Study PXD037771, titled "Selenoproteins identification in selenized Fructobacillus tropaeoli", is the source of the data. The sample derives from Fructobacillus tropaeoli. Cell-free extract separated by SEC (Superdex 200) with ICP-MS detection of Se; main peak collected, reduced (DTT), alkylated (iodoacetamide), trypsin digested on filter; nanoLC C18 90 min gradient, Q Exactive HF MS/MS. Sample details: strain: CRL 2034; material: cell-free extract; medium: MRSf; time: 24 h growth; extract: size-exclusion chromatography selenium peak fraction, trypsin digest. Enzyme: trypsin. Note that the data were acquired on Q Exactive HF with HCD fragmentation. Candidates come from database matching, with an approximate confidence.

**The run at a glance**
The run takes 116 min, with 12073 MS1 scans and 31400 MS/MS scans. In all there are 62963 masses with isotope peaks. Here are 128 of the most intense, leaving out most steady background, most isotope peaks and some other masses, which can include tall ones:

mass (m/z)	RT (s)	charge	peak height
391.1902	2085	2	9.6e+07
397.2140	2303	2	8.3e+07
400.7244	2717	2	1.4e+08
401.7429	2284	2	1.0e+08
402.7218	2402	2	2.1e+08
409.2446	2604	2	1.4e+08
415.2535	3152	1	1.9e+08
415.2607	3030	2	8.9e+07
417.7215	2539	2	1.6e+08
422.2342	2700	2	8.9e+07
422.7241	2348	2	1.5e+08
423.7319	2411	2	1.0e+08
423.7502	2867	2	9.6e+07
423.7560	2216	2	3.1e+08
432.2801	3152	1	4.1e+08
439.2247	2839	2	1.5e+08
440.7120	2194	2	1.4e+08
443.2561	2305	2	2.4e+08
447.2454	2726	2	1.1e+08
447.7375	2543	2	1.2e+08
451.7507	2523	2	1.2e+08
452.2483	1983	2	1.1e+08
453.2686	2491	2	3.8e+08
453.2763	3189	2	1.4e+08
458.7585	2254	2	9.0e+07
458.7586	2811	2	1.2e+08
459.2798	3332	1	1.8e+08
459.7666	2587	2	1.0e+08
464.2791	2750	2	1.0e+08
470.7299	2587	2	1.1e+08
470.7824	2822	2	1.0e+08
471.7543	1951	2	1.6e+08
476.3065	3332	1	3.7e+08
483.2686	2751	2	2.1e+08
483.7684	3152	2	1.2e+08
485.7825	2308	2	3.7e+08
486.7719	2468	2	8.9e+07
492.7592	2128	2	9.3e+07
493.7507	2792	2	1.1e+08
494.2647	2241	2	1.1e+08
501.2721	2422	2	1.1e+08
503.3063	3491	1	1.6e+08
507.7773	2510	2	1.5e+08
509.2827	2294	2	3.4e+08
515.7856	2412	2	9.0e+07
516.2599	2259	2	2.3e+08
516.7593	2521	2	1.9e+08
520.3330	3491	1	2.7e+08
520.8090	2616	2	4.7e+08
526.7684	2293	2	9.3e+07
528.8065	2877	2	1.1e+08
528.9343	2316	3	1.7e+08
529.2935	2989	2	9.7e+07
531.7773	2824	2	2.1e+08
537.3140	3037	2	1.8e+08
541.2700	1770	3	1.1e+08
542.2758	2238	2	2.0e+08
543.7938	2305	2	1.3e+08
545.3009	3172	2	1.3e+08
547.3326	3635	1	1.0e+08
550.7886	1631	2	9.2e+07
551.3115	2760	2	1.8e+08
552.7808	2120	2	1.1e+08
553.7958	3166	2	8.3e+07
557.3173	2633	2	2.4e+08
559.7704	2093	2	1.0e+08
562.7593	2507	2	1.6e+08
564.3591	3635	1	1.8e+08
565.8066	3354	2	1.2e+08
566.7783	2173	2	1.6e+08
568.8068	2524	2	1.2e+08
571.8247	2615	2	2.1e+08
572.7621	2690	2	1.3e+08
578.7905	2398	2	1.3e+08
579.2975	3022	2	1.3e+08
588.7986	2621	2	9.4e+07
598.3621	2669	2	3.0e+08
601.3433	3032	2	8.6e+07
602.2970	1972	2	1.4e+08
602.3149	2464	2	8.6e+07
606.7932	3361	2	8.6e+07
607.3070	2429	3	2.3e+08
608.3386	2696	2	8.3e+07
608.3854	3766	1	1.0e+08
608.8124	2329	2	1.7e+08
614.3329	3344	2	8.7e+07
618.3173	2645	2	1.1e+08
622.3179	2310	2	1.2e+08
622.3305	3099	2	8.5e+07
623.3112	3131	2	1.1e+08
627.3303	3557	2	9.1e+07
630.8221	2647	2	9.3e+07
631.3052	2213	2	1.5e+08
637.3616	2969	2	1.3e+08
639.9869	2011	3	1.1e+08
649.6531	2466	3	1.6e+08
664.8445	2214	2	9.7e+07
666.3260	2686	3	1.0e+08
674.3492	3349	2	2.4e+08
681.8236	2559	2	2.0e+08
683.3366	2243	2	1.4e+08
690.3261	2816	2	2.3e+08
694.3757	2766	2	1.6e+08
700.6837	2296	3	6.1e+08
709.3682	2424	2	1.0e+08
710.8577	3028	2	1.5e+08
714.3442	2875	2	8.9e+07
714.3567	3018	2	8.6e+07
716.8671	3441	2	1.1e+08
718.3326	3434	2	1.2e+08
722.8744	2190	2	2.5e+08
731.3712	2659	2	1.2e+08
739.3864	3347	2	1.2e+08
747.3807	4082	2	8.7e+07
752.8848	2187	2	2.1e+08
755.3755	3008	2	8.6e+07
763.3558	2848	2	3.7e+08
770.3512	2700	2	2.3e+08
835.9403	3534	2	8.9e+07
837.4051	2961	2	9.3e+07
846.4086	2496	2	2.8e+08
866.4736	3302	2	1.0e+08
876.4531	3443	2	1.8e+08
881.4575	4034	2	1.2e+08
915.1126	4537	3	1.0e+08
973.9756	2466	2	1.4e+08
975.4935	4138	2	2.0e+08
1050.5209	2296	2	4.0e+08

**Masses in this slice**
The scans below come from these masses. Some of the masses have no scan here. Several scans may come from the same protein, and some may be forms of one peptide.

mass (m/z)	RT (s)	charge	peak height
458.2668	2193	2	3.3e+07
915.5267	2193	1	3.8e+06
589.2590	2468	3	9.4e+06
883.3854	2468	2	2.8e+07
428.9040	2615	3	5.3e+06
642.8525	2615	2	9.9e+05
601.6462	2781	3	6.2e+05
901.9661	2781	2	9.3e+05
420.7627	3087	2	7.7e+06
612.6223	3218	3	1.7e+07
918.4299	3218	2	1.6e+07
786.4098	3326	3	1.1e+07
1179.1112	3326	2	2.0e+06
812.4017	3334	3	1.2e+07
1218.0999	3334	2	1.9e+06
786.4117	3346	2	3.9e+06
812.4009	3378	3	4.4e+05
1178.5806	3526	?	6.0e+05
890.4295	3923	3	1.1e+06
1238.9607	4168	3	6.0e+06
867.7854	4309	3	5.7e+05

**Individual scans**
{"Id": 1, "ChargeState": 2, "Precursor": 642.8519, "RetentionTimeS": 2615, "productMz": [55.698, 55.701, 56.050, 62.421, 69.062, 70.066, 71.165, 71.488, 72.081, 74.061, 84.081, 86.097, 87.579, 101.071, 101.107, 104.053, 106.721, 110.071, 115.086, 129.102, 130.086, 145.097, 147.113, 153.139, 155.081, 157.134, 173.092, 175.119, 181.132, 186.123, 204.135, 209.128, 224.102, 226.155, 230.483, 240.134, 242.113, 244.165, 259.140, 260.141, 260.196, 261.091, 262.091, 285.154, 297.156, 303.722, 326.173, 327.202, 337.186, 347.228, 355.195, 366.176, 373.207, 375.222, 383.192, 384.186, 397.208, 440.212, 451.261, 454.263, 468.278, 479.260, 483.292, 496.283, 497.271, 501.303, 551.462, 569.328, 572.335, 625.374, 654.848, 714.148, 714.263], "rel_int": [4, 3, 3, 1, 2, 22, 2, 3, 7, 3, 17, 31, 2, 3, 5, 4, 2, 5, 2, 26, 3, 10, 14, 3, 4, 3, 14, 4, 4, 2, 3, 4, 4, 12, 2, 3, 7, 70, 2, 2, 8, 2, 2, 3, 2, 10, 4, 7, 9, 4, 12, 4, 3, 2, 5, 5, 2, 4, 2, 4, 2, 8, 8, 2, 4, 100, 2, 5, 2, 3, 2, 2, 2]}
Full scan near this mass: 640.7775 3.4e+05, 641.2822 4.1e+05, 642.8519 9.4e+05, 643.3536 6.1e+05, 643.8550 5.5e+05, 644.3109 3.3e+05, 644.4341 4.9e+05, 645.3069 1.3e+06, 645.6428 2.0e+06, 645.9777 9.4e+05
Ranking:
1. TAIGNMKPLDPK	very likely, 90%
Matched peaks: y1+ = 147.113, y2+ = 244.165, y5+ = 569.328, b2+ = 173.092, y1-H2O+ = 129.102, y1-NH3+ = 130.086, y2-H2O+ = 226.155, y4-H2O+ = 454.263, b2-H2O+ = 155.081, b5-NH3+ = 440.212, a1+ = 74.061, a2+ = 145.097, internal IGN = 285.154, internal PLD = 326.173, immonium P = 70.066, immonium K-NH3 = 84.081, immonium L/I = 86.097, immonium K = 101.107, immonium M = 104.053

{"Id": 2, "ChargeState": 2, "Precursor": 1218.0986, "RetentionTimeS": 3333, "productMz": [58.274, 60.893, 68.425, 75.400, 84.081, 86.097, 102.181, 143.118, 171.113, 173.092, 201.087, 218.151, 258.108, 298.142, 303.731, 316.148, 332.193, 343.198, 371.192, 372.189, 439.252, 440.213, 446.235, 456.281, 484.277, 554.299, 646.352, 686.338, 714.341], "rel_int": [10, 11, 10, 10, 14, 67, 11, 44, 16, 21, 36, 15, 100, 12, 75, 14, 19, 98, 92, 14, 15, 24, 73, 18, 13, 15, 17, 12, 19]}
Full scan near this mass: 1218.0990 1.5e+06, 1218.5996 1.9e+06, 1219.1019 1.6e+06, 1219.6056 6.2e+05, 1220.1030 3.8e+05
Ranking:
1. AEGIIDSITATAQTNSDTTVNNAK	very likely, 90%
Matched peaks: y2+ = 218.151, y3+ = 332.193, y4+ = 446.235, y6+ = 646.352, b2+ = 201.087, b3+ = 258.108, b4+ = 371.192, b5+ = 484.277, b7+ = 686.338, a2+ = 173.092, a4+ = 343.198, a5+ = 456.281, internal GI-CO = 143.118, internal GI = 171.113, internal IDS-H2O = 298.142, internal IDS = 316.148, internal ATAQ = 372.189, immonium K-NH3 = 84.081, immonium L/I = 86.097

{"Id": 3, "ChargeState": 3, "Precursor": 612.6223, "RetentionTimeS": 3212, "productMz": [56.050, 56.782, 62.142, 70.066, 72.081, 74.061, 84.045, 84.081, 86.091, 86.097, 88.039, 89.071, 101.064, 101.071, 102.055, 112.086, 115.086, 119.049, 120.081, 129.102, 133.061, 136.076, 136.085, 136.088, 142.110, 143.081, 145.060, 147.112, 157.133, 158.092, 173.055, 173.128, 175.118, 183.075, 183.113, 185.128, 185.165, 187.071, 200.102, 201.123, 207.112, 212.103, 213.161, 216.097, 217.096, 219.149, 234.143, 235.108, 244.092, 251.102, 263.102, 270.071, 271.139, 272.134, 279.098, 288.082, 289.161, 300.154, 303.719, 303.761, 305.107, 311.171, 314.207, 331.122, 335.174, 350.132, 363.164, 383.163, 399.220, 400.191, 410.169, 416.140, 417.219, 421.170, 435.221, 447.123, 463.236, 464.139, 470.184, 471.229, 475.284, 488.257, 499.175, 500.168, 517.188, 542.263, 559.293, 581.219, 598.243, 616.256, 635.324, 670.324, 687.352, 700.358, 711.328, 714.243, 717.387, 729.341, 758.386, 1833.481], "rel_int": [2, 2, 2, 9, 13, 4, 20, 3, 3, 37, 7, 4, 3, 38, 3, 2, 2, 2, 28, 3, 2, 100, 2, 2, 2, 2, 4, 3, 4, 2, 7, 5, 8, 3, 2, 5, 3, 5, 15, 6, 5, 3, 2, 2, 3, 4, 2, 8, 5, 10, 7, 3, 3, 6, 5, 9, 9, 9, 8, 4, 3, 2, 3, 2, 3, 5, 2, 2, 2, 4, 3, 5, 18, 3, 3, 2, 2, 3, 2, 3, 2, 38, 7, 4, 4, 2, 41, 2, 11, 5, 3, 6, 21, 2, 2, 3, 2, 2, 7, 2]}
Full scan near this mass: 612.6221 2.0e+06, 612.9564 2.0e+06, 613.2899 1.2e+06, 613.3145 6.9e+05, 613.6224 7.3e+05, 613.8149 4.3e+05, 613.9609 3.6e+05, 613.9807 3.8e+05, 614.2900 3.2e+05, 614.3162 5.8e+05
Ranking:
1. DGDQTVLADYAQAAQNR	near certain, 99%
Matched peaks: y1+ = 175.118, y2+ = 289.161, y3+ = 417.219, y4+ = 488.257, y5+ = 559.293, y6+ = 687.352, y7+ = 758.386, b2+ = 173.055, b3+ = 288.082, b4+ = 416.140, b5+ = 517.188, b6+ = 616.256, b7+ = 729.341, y1-NH3+ = 158.092, y2-NH3+ = 272.134, y3-NH3+ = 400.191, y4-NH3+ = 471.229, y5-NH3+ = 542.263, y6-NH3+ = 670.324, b3-H2O+ = 270.071, b5-H2O+ = 499.175, b6-H2O+ = 598.243, b7-H2O+ = 711.328, a1+ = 88.039, a2+ = 145.060, internal AA-CO = 115.086, internal AA = 143.081, internal LA-CO = 157.133, internal TV-CO = 173.128, internal TV-H2O = 183.113, internal LA = 185.128, internal VL-CO = 185.165, internal AD = 187.071, internal AQ = 200.102, internal TV = 201.123, internal YA-CO = 207.112, internal VL = 213.161, internal DQ-CO = 216.097, internal YA = 235.108, internal DQ = 244.092, internal DY-CO = 251.102, internal AQA = 271.139, internal DY = 279.098, internal LAD = 300.154, internal TVL = 314.207, internal ADY = 350.132, internal YAQ = 363.164, internal VLAD = 399.220, internal ADYA = 421.170, immonium V = 72.081, immonium T = 74.061, immonium Q-NH3 = 84.045, immonium L/I = 86.097, immonium Q = 101.071, immonium R-NH3 = 112.086, immonium Y = 136.076

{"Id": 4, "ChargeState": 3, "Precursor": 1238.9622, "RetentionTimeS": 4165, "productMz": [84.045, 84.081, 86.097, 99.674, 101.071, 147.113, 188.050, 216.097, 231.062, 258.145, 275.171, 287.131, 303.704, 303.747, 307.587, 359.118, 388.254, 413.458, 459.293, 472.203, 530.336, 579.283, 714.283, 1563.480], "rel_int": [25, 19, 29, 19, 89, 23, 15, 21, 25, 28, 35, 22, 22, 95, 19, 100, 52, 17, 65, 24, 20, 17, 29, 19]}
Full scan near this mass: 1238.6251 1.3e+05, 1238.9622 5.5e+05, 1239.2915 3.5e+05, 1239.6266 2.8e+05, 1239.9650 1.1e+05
Ranking:
1. DDQISQATTGITNALQTGQGNITAAQQVADATAALQK via the M+1 peak	toss-up, 55%
Matched peaks: y1+ = 147.113, y2+ = 275.171, y3+ = 388.254, y4+ = 459.293, y5+ = 530.336, b2+ = 231.062, b3+ = 359.118, b4+ = 472.203, y2-NH3+ = 258.145, internal SQ = 216.097, immonium Q-NH3 = 84.045, immonium K-NH3 = 84.081, immonium L/I = 86.097, immonium Q = 101.071

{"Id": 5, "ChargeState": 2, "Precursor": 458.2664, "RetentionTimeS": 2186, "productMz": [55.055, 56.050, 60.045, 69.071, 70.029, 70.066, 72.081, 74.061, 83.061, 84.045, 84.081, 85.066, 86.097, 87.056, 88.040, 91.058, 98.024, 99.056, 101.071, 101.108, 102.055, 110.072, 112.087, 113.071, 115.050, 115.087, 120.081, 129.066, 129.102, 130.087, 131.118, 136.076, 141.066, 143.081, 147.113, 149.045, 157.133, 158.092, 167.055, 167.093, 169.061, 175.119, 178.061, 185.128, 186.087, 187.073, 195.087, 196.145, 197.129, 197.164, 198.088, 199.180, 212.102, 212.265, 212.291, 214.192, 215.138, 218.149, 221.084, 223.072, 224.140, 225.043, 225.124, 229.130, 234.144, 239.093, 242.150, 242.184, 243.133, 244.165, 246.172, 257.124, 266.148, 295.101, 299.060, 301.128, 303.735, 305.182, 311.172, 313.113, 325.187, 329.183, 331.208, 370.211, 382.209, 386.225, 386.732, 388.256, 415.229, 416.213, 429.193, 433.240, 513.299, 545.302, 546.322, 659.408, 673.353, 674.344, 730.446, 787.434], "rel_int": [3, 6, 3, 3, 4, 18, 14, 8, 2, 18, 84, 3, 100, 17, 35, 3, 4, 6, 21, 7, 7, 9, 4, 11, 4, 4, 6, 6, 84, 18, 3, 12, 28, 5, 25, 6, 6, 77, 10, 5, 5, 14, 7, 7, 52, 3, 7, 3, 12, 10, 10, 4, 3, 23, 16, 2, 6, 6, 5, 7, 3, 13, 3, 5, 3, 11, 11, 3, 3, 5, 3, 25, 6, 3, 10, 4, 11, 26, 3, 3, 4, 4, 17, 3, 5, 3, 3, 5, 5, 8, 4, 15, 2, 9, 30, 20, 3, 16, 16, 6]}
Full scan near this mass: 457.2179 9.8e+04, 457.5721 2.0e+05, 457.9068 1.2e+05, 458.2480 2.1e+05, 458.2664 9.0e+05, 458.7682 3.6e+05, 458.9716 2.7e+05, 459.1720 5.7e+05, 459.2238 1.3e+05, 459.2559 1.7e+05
Ranking:
1. NAAILQSAK	near certain, 99%
Matched peaks: y1+ = 147.113, y2+ = 218.149, y3+ = 305.182, y4+ = 433.240, y5+ = 546.322, y6+ = 659.408, y7+ = 730.446, b2+ = 186.087, b3+ = 257.124, b4+ = 370.211, y1-H2O+ = 129.102, y1-NH3+ = 130.087, y4-H2O+ = 415.229, y4-NH3+ = 416.213, b2-NH3+ = 169.061, a1+ = 87.056, a2+ = 158.092, a3+ = 229.130, internal LQS-H2O = 311.172, internal LQS = 329.183, immonium S = 60.045, immonium Q-NH3 = 84.045, immonium K-NH3 = 84.081, immonium L/I = 86.097, immonium Q = 101.071, immonium K = 101.108

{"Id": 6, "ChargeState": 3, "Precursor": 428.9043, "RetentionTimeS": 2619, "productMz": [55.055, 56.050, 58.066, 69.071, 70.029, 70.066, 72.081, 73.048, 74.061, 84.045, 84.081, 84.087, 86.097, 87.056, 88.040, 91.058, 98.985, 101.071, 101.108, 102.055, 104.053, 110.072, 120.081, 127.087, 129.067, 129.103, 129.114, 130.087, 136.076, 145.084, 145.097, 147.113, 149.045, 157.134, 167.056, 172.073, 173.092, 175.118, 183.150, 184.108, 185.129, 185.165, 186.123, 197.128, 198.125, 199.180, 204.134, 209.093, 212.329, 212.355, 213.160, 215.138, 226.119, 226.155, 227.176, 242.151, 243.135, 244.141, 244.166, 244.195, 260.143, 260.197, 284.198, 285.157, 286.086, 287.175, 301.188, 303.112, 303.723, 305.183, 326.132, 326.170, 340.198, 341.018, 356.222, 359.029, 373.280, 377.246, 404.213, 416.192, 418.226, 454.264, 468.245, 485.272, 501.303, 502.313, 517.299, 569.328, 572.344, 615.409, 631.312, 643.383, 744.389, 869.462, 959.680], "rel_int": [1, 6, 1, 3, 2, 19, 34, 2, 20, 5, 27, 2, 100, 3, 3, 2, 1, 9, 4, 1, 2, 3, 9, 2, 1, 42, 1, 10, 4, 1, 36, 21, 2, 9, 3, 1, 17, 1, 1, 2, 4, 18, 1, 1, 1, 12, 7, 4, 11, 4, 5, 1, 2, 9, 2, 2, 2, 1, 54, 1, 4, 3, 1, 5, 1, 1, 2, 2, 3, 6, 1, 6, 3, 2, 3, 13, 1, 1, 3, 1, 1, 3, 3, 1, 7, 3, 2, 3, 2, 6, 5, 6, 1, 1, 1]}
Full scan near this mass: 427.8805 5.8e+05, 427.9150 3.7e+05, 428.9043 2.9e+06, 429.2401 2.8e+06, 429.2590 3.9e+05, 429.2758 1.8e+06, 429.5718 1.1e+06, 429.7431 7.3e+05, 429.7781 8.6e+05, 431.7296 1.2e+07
The same neutral mass as scan 1, at another charge and at about the same time. The peaks in common include that scan's b2+, y1+, y2+ and y5+.
Ranking:
1. TAIGNMKPLDPK	very likely, 90%
Matched peaks: y1+ = 147.113, y1++ = 74.061, y2+ = 244.166, y5+ = 569.328, b2+ = 173.092, y1-H2O+ = 129.103, y1-NH3+ = 130.087, y2-H2O+ = 226.155, y4-H2O+ = 454.264, a2+ = 145.097, internal AI-CO = 157.134, internal GN = 172.073, internal AI = 185.129, internal AIG = 242.151, internal MK = 260.143, internal IGN = 285.157, internal GNM = 303.112, internal PLD = 326.170, immonium P = 70.066, immonium K-NH3 = 84.081, immonium L/I = 86.097, immonium N = 87.056, immonium D = 88.040, immonium K = 101.108, immonium M = 104.053
Probable second peptide in the scan: ILYYTGK, charge 2, m/z 429.24; its peaks: y2+ = 204.134, b2+ = 227.176, y3+ = 305.183, y4+ = 468.245, y5+ = 631.312, y6+ = 744.389

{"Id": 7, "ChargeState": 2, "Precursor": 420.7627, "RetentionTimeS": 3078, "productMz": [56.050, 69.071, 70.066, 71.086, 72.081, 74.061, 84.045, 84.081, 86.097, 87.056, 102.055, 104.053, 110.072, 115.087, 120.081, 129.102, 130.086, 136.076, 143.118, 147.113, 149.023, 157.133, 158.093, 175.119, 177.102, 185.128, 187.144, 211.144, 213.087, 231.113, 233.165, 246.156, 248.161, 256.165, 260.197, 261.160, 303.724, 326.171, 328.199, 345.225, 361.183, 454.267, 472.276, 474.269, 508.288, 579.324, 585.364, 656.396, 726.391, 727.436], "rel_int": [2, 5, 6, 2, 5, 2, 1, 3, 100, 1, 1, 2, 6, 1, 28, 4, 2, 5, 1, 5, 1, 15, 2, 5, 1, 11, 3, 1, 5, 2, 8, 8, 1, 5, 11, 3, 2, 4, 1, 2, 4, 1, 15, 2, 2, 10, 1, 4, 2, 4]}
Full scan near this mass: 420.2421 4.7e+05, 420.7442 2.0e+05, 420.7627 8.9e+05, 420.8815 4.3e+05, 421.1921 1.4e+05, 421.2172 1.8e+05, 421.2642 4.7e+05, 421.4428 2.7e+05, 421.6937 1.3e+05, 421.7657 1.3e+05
Ranking:
1. IAALPDLK	near certain, 99%
Matched peaks: y1+ = 147.113, y2+ = 260.197, y4+ = 472.276, y5+ = 585.364, y6+ = 656.396, y7+ = 727.436, b2+ = 185.128, b3+ = 256.165, y1-H2O+ = 129.102, y1-NH3+ = 130.086, y4-H2O+ = 454.267, a2+ = 157.133, internal LP = 211.144, internal PD = 213.087, internal LPD = 326.171, immonium P = 70.066, immonium K-NH3 = 84.081, immonium L/I = 86.097
Probable second peptide in the scan: IFAYGIR, charge 2, m/z 420.24; its peaks: y1+ = 175.119, b2+ = 261.160, y3+ = 345.225, y4+ = 508.288, y5+ = 579.324, y6+ = 726.391

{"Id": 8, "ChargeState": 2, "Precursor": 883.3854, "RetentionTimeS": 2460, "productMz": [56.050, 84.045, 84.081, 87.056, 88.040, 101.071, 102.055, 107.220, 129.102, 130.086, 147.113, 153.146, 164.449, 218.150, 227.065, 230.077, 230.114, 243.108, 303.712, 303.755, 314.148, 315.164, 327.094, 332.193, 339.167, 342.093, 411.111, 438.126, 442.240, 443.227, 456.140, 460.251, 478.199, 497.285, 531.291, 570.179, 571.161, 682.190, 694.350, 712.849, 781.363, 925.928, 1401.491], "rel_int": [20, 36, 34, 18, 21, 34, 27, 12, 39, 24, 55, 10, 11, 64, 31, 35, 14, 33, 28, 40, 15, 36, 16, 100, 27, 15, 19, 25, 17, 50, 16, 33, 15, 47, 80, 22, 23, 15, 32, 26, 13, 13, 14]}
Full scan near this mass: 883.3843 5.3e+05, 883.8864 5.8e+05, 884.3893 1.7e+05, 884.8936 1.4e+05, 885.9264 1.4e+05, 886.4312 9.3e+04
Ranking:
1. EDDNNQLDQYAQNAK	very likely, 90%
Matched peaks: y1+ = 147.113, y2+ = 218.150, y3+ = 332.193, y4+ = 460.251, y5+ = 531.291, y6+ = 694.350, y1-H2O+ = 129.102, y1-NH3+ = 130.086, y3-NH3+ = 315.164, y4-H2O+ = 442.240, y4-NH3+ = 443.227, b2-H2O+ = 227.065, b3-H2O+ = 342.093, b4-H2O+ = 456.140, b5-H2O+ = 570.179, b5-NH3+ = 571.161, a1+ = 102.055, internal DN = 230.077, internal NQ = 243.108, internal AQN = 314.148, immonium E-H2O = 84.045, immonium K-NH3 = 84.081, immonium N = 87.056, immonium D = 88.040, immonium Q = 101.071

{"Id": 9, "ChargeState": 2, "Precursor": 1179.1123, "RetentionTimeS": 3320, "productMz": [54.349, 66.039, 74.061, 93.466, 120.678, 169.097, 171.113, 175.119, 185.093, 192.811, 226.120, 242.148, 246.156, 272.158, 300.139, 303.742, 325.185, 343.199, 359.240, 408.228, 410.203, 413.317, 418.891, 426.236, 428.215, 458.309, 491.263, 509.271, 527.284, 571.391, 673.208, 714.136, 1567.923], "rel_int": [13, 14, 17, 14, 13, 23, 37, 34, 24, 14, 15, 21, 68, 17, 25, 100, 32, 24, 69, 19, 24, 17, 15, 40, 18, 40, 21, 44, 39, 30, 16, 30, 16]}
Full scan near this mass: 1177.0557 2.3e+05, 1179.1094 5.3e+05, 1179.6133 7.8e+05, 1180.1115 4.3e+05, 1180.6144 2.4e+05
Ranking:
1. VAATTTPAMAQSEEQNGVLVIAR	very likely, 90%
Matched peaks: y1+ = 175.119, y2+ = 246.156, y3+ = 359.240, y4+ = 458.309, y5+ = 571.391, b2+ = 171.113, b3+ = 242.148, b4+ = 343.199, b4-H2O+ = 325.185, b5-H2O+ = 426.236, b6-H2O+ = 527.284, internal PA = 169.097, internal PAM = 300.139, immonium T = 74.061

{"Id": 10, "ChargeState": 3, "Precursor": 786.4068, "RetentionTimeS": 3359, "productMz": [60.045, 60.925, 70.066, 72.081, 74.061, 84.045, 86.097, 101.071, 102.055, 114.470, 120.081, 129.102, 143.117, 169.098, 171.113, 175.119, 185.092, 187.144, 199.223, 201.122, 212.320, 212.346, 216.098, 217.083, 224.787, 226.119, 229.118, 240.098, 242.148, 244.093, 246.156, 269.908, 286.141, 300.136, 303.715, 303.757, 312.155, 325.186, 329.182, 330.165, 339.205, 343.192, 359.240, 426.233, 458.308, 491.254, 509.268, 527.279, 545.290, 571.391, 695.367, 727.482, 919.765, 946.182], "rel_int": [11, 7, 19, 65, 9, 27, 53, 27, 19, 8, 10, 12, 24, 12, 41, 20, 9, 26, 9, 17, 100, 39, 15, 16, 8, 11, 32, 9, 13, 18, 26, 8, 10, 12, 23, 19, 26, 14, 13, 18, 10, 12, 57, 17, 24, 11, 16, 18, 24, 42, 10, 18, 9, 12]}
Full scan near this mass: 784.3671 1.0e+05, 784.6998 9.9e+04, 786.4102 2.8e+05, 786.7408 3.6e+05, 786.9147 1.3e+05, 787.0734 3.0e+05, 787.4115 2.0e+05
Same neutral mass as scan 9, in a different charge state. Shared peaks include scan 9's b2+, b3+, y1+, y2+, y3+, y4+ and y5+.
Ranking:
1. VAATTTPAMAQSEEQNGVLVIAR	very likely, 90%
Matched peaks: y1+ = 175.119, y2+ = 246.156, y3+ = 359.240, y4+ = 458.308, y5+ = 571.391, y7+ = 727.482, b2+ = 171.113, b3+ = 242.148, b6+ = 545.290, b4-H2O+ = 325.186, b5-H2O+ = 426.233, b6-H2O+ = 527.279, b8-H2O+ = 695.367, a2+ = 143.117, internal PA = 169.098, internal QS = 216.098, internal SE = 217.083, internal PAM = 300.136, immonium S = 60.045, immonium P = 70.066, immonium V = 72.081, immonium T = 74.061, immonium E-H2O = 84.045, immonium L/I = 86.097, immonium Q = 101.071, immonium E = 102.055

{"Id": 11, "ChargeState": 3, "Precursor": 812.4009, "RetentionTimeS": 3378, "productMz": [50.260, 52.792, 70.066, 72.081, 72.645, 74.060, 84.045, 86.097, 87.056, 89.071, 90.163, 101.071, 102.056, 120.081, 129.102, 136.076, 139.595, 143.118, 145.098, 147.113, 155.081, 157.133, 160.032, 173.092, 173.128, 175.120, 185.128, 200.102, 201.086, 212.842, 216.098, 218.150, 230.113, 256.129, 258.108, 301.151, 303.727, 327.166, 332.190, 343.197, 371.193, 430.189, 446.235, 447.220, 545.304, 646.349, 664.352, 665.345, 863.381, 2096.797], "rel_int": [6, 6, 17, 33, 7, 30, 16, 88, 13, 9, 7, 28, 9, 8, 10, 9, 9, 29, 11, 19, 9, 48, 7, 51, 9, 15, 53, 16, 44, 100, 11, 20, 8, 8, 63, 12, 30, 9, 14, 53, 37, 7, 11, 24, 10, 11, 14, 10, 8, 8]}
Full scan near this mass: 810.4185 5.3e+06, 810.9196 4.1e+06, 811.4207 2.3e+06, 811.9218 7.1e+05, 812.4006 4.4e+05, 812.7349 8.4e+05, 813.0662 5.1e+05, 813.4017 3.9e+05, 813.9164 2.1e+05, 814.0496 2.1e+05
The same neutral mass as scan 2, in a different charge state. Recurring here: that scan's b2+, b3+, b4+, y2+, y3+, y4+ and y6+.
Ranking:
1. AEGIIDSITATAQTNSDTTVNNAK	very likely, 90%
Matched peaks: y1+ = 147.113, y1++ = 74.060, y2+ = 218.150, y3+ = 332.190, y4+ = 446.235, y5+ = 545.304, y6+ = 646.349, b2+ = 201.086, b3+ = 258.108, b4+ = 371.193, y1-H2O+ = 129.102, a2+ = 173.092, a3+ = 230.113, a4+ = 343.197, internal AQ = 200.102, internal TN = 216.098, internal TAQ = 301.151, immonium V = 72.081, immonium E-H2O = 84.045, immonium L/I = 86.097, immonium N = 87.056, immonium Q = 101.071, immonium E = 102.056

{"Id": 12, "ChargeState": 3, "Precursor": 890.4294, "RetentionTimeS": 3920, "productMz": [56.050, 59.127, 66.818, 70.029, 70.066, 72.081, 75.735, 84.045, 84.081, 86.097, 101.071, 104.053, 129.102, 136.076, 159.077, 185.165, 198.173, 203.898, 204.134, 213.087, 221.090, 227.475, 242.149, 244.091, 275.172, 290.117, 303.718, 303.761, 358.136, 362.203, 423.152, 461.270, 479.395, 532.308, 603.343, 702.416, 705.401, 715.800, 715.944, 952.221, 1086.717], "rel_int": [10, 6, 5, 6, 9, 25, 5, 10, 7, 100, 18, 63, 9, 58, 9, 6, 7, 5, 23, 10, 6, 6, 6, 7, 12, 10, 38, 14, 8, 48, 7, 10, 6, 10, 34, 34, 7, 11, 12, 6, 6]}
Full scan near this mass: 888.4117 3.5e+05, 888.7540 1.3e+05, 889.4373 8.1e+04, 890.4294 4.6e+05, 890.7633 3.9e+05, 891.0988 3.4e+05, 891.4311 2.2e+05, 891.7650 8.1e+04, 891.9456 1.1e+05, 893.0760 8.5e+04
Ranking:
1. TGM(+15.99)PDLSDDQISGYDNQIVAAVSAGK via the M+1 peak	likely, 80%
Matched peaks: y2+ = 204.134, y3+ = 275.172, y4+ = 362.203, y5+ = 461.270, y6+ = 532.308, y7+ = 603.343, y8+ = 702.416, b2+ = 159.077, y1-H2O+ = 129.102, internal PD = 213.087, internal GY = 221.090, internal QI = 242.149, internal DQ = 244.091, internal DNQ = 358.136, internal SGYD = 423.152, immonium P = 70.066, immonium V = 72.081, immonium Q-NH3 = 84.045, immonium K-NH3 = 84.081, immonium L/I = 86.097, immonium Q = 101.071, immonium M = 104.053, immonium Y = 136.076

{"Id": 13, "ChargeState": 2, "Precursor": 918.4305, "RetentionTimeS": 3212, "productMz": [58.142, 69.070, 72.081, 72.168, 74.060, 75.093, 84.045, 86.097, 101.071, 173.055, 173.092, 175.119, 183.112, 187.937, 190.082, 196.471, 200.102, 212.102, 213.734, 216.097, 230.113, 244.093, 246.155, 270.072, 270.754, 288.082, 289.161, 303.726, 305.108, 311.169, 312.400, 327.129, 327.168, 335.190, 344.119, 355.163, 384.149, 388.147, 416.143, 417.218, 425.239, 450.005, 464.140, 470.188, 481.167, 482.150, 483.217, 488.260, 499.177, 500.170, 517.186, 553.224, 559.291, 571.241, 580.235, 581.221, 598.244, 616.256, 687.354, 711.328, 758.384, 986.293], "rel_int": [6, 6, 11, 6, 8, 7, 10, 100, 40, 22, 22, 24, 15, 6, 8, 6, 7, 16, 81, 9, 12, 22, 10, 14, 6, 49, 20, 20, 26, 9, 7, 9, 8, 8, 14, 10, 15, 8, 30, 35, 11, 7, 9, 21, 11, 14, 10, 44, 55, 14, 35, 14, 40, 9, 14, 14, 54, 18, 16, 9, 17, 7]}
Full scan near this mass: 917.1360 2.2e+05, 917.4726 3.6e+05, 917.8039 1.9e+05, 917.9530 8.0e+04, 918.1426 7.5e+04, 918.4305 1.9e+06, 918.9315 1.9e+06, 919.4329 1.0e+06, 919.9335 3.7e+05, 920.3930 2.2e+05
The same neutral mass as scan 3, at another charge and at about the same time. The peaks in common include that scan's b6+, y1+, y2+, y3+, y4+, y5+, y6+ and y7+.
Ranking:
1. DGDQTVLADYAQAAQNR	near certain, 99%
Matched peaks: y1+ = 175.119, y2+ = 289.161, y3+ = 417.218, y4+ = 488.260, y5+ = 559.291, y6+ = 687.354, y7+ = 758.384, b2+ = 173.055, b3+ = 288.082, b4+ = 416.143, b5+ = 517.186, b6+ = 616.256, b3-H2O+ = 270.072, b5-H2O+ = 499.177, b5-NH3+ = 500.170, b6-H2O+ = 598.244, b7-H2O+ = 711.328, a4+ = 388.147, internal AQ = 200.102, internal QT-H2O = 212.102, internal DQ-CO = 216.097, internal QT = 230.113, internal DQ = 244.093, immonium V = 72.081, immonium T = 74.060, immonium Q-NH3 = 84.045, immonium L/I = 86.097, immonium Q = 101.071

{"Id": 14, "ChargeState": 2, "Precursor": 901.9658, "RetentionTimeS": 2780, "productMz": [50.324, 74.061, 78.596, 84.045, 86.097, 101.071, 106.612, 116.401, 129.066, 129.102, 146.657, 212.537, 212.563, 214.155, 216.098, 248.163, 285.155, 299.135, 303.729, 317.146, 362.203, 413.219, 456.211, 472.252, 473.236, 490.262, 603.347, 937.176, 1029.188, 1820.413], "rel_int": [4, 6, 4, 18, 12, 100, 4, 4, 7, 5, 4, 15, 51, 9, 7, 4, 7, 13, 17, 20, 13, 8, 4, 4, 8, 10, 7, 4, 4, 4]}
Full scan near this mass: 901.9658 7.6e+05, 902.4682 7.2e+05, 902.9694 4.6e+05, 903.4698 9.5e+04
Ranking:
1. TSQINGIQDAATLQNTK	very likely, 90%
Matched peaks: y2+ = 248.163, y3+ = 362.203, y4+ = 490.262, y5+ = 603.347, b3+ = 317.146, y1-H2O+ = 129.102, y4-H2O+ = 472.252, y4-NH3+ = 473.236, b3-H2O+ = 299.135, a1+ = 74.061, internal ING = 285.155, immonium Q-NH3 = 84.045, immonium L/I = 86.097, immonium Q = 101.071

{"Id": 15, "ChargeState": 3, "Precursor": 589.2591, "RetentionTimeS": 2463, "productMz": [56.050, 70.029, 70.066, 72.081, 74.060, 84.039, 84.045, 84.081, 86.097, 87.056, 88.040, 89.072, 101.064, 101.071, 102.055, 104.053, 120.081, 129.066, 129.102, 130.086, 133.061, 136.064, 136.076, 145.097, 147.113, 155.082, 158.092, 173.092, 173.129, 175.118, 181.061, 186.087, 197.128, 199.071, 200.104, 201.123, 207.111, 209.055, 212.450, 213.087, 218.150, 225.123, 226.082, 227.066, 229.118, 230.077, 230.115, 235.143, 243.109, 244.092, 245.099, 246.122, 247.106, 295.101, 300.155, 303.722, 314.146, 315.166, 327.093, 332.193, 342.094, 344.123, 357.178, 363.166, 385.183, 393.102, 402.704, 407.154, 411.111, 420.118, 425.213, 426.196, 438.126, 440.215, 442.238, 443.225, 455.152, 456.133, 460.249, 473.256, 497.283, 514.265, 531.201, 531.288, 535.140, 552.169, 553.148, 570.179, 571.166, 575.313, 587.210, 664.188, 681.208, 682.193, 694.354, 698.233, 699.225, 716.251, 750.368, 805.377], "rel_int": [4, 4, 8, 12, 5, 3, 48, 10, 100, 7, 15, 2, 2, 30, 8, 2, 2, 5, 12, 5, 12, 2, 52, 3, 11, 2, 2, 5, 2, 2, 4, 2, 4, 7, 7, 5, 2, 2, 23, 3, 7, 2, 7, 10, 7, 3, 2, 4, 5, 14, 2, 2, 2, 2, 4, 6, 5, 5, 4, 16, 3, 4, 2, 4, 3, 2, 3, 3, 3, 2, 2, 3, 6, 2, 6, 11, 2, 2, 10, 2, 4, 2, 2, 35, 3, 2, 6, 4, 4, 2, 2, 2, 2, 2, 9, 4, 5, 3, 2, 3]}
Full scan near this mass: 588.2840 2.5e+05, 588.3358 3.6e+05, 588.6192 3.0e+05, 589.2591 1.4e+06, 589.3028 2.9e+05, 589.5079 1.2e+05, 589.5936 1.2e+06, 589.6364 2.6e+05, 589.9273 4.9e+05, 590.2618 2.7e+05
Same neutral mass as scan 8, in a different charge state and at about the same time. Recurring here: that scan's y1+, y2+, y3+, y4+, y5+ and y6+.
Ranking:
1. EDDNNQLDQYAQNAK	near certain, 99%
Matched peaks: y1+ = 147.113, y1++ = 74.060, y2+ = 218.150, y3+ = 332.193, y4+ = 460.249, y5+ = 531.288, y6+ = 694.354, b6+ = 716.251, y1-H2O+ = 129.102, y1-NH3+ = 130.086, y2-NH3+ = 201.123, y2-NH3++ = 101.064, y3-NH3+ = 315.166, y4-H2O+ = 442.238, y4-NH3+ = 443.225, y5-NH3+ = 514.265, y7-NH3+ = 805.377, b2-H2O+ = 227.066, b3-H2O+ = 342.094, b4-H2O+ = 456.133, b5-H2O+ = 570.179, b5-NH3+ = 571.166, b6-H2O+ = 698.233, b6-NH3+ = 699.225, a1+ = 102.055, internal NA-CO = 158.092, internal NA = 186.087, internal AQ = 200.104, internal LD = 229.118, internal DN = 230.077, internal NQ = 243.109, internal DQ = 244.092, internal AQN = 314.146, internal DNN = 344.123, internal QLD = 357.178, internal QYA = 363.166, internal AQNA = 385.183, internal DQY = 407.154, immonium E-H2O = 84.045, immonium K-NH3 = 84.081, immonium L/I = 86.097, immonium N = 87.056, immonium D = 88.040, immonium Q = 101.071, immonium Y = 136.076

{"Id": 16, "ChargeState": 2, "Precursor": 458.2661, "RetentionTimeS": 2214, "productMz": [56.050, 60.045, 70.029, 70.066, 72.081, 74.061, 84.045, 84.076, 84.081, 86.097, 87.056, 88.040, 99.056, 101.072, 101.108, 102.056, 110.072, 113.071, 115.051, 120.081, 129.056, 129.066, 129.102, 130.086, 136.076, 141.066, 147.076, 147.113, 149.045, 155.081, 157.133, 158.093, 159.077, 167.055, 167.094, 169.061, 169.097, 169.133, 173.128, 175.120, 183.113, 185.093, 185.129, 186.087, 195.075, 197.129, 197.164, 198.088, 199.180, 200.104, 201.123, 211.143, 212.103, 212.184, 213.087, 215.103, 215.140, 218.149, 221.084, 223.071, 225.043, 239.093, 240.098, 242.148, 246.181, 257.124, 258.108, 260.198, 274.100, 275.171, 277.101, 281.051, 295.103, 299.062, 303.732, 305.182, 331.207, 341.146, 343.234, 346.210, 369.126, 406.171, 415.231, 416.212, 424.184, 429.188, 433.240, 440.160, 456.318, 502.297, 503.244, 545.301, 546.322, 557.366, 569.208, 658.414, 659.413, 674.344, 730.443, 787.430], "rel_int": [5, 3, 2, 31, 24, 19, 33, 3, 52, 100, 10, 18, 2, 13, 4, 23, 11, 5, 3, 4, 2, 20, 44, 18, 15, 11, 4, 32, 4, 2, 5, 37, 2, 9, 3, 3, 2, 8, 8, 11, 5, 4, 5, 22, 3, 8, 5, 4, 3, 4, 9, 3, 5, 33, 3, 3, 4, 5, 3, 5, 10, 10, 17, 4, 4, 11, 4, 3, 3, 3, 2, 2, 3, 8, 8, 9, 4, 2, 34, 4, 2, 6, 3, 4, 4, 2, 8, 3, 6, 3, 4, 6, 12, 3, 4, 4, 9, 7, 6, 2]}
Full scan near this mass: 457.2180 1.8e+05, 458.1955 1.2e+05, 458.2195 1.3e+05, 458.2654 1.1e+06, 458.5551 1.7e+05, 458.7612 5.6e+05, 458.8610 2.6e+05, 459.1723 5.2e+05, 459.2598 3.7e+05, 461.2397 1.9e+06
Same precursor as scan 5 and at about the same time. Shared peaks include that scan's b3+, y1+, y2+, y3+, y4+, y5+, y6+ and y7+.
Ranking:
1. NAAILQSAK	near certain, 99%
Matched peaks: y1+ = 147.113, y2+ = 218.149, y3+ = 305.182, y4+ = 433.240, y5+ = 546.322, y6+ = 659.413, y7+ = 730.443, b2+ = 186.087, b3+ = 257.124, y1-H2O+ = 129.102, y1-NH3+ = 130.086, y2-NH3+ = 201.123, y4-H2O+ = 415.231, y4-NH3+ = 416.212, b2-NH3+ = 169.061, b3-NH3+ = 240.098, a1+ = 87.056, a2+ = 158.093, immonium S = 60.045, immonium Q-NH3 = 84.045, immonium K-NH3 = 84.081, immonium L/I = 86.097, immonium Q = 101.072, immonium K = 101.108

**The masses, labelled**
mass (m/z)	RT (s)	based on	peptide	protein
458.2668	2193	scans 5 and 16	NAAILQSAK	Exopolysaccharide export protein/domain GumC/Wzc1 (GumC) (A0ABN9YNG7)
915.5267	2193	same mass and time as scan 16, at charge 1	NAAILQSAK	Exopolysaccharide export protein/domain GumC/Wzc1 (GumC) (A0ABN9YNG7)
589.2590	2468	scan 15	EDDNNQLDQYAQNAK	Exopolysaccharide export protein/domain GumC/Wzc1 (GumC) (A0ABN9YNG7)
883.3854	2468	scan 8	EDDNNQLDQYAQNAK	Exopolysaccharide export protein/domain GumC/Wzc1 (GumC) (A0ABN9YNG7)
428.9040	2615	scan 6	TAIGNMKPLDPK	Exopolysaccharide export protein/domain GumC/Wzc1 (GumC) (A0ABN9YNG7)
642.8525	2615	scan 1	TAIGNMKPLDPK	Exopolysaccharide export protein/domain GumC/Wzc1 (GumC) (A0ABN9YNG7)
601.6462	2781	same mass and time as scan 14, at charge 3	TSQINGIQDAATLQNTK	Exopolysaccharide export protein/domain GumC/Wzc1 (GumC) (A0ABN9YNG7)
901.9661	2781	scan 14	TSQINGIQDAATLQNTK	Exopolysaccharide export protein/domain GumC/Wzc1 (GumC) (A0ABN9YNG7)
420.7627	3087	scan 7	IAALPDLK	Exopolysaccharide export protein/domain GumC/Wzc1 (GumC) (A0ABN9YNG7)
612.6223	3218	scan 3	DGDQTVLADYAQAAQNR	Exopolysaccharide export protein/domain GumC/Wzc1 (GumC) (A0ABN9YNG7)
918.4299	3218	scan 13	DGDQTVLADYAQAAQNR	Exopolysaccharide export protein/domain GumC/Wzc1 (GumC) (A0ABN9YNG7)
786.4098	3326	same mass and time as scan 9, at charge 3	VAATTTPAMAQSEEQNGVLVIAR	Exopolysaccharide export protein/domain GumC/Wzc1 (GumC) (A0ABN9YNG7)
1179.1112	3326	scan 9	VAATTTPAMAQSEEQNGVLVIAR	Exopolysaccharide export protein/domain GumC/Wzc1 (GumC) (A0ABN9YNG7)
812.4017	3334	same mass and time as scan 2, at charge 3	AEGIIDSITATAQTNSDTTVNNAK	Exopolysaccharide export protein/domain GumC/Wzc1 (GumC) (A0ABN9YNG7)
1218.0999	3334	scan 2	AEGIIDSITATAQTNSDTTVNNAK	Exopolysaccharide export protein/domain GumC/Wzc1 (GumC) (A0ABN9YNG7)
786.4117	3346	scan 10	VAATTTPAMAQSEEQNGVLVIAR	Exopolysaccharide export protein/domain GumC/Wzc1 (GumC) (A0ABN9YNG7)
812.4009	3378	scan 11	AEGIIDSITATAQTNSDTTVNNAK	Exopolysaccharide export protein/domain GumC/Wzc1 (GumC) (A0ABN9YNG7)
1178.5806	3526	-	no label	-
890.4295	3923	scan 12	TGM(+15.99)PDLSDDQISGYDNQIVAAVSAGK via the M+1 peak (uncertain)	Exopolysaccharide export protein/domain GumC/Wzc1 (GumC) (A0ABN9YNG7), if the peptide is right
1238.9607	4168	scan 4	DDQISQATTGITNALQTGQGNITAAQQVADATAALQK via the M+1 peak (uncertain)	Exopolysaccharide export protein/domain GumC/Wzc1 (GumC) (A0ABN9YNG7), if the peptide is right
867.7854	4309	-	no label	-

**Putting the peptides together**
- Scans 1, 2, 3, 5, 6, 7, 8, 9, 10, 11, 13, 14, 15 and 16: 8 peptides of Exopolysaccharide export protein/domain GumC/Wzc1 (GumC) (R53137_KAKDMLNK_00104, A0ABN9YNG7). These scans cover residues 1010-1057, 1095-1118, 1188-1196, 1212-1223 and 1260-1291 of its 5165 residues. Scans 4 and 12 may belong here too.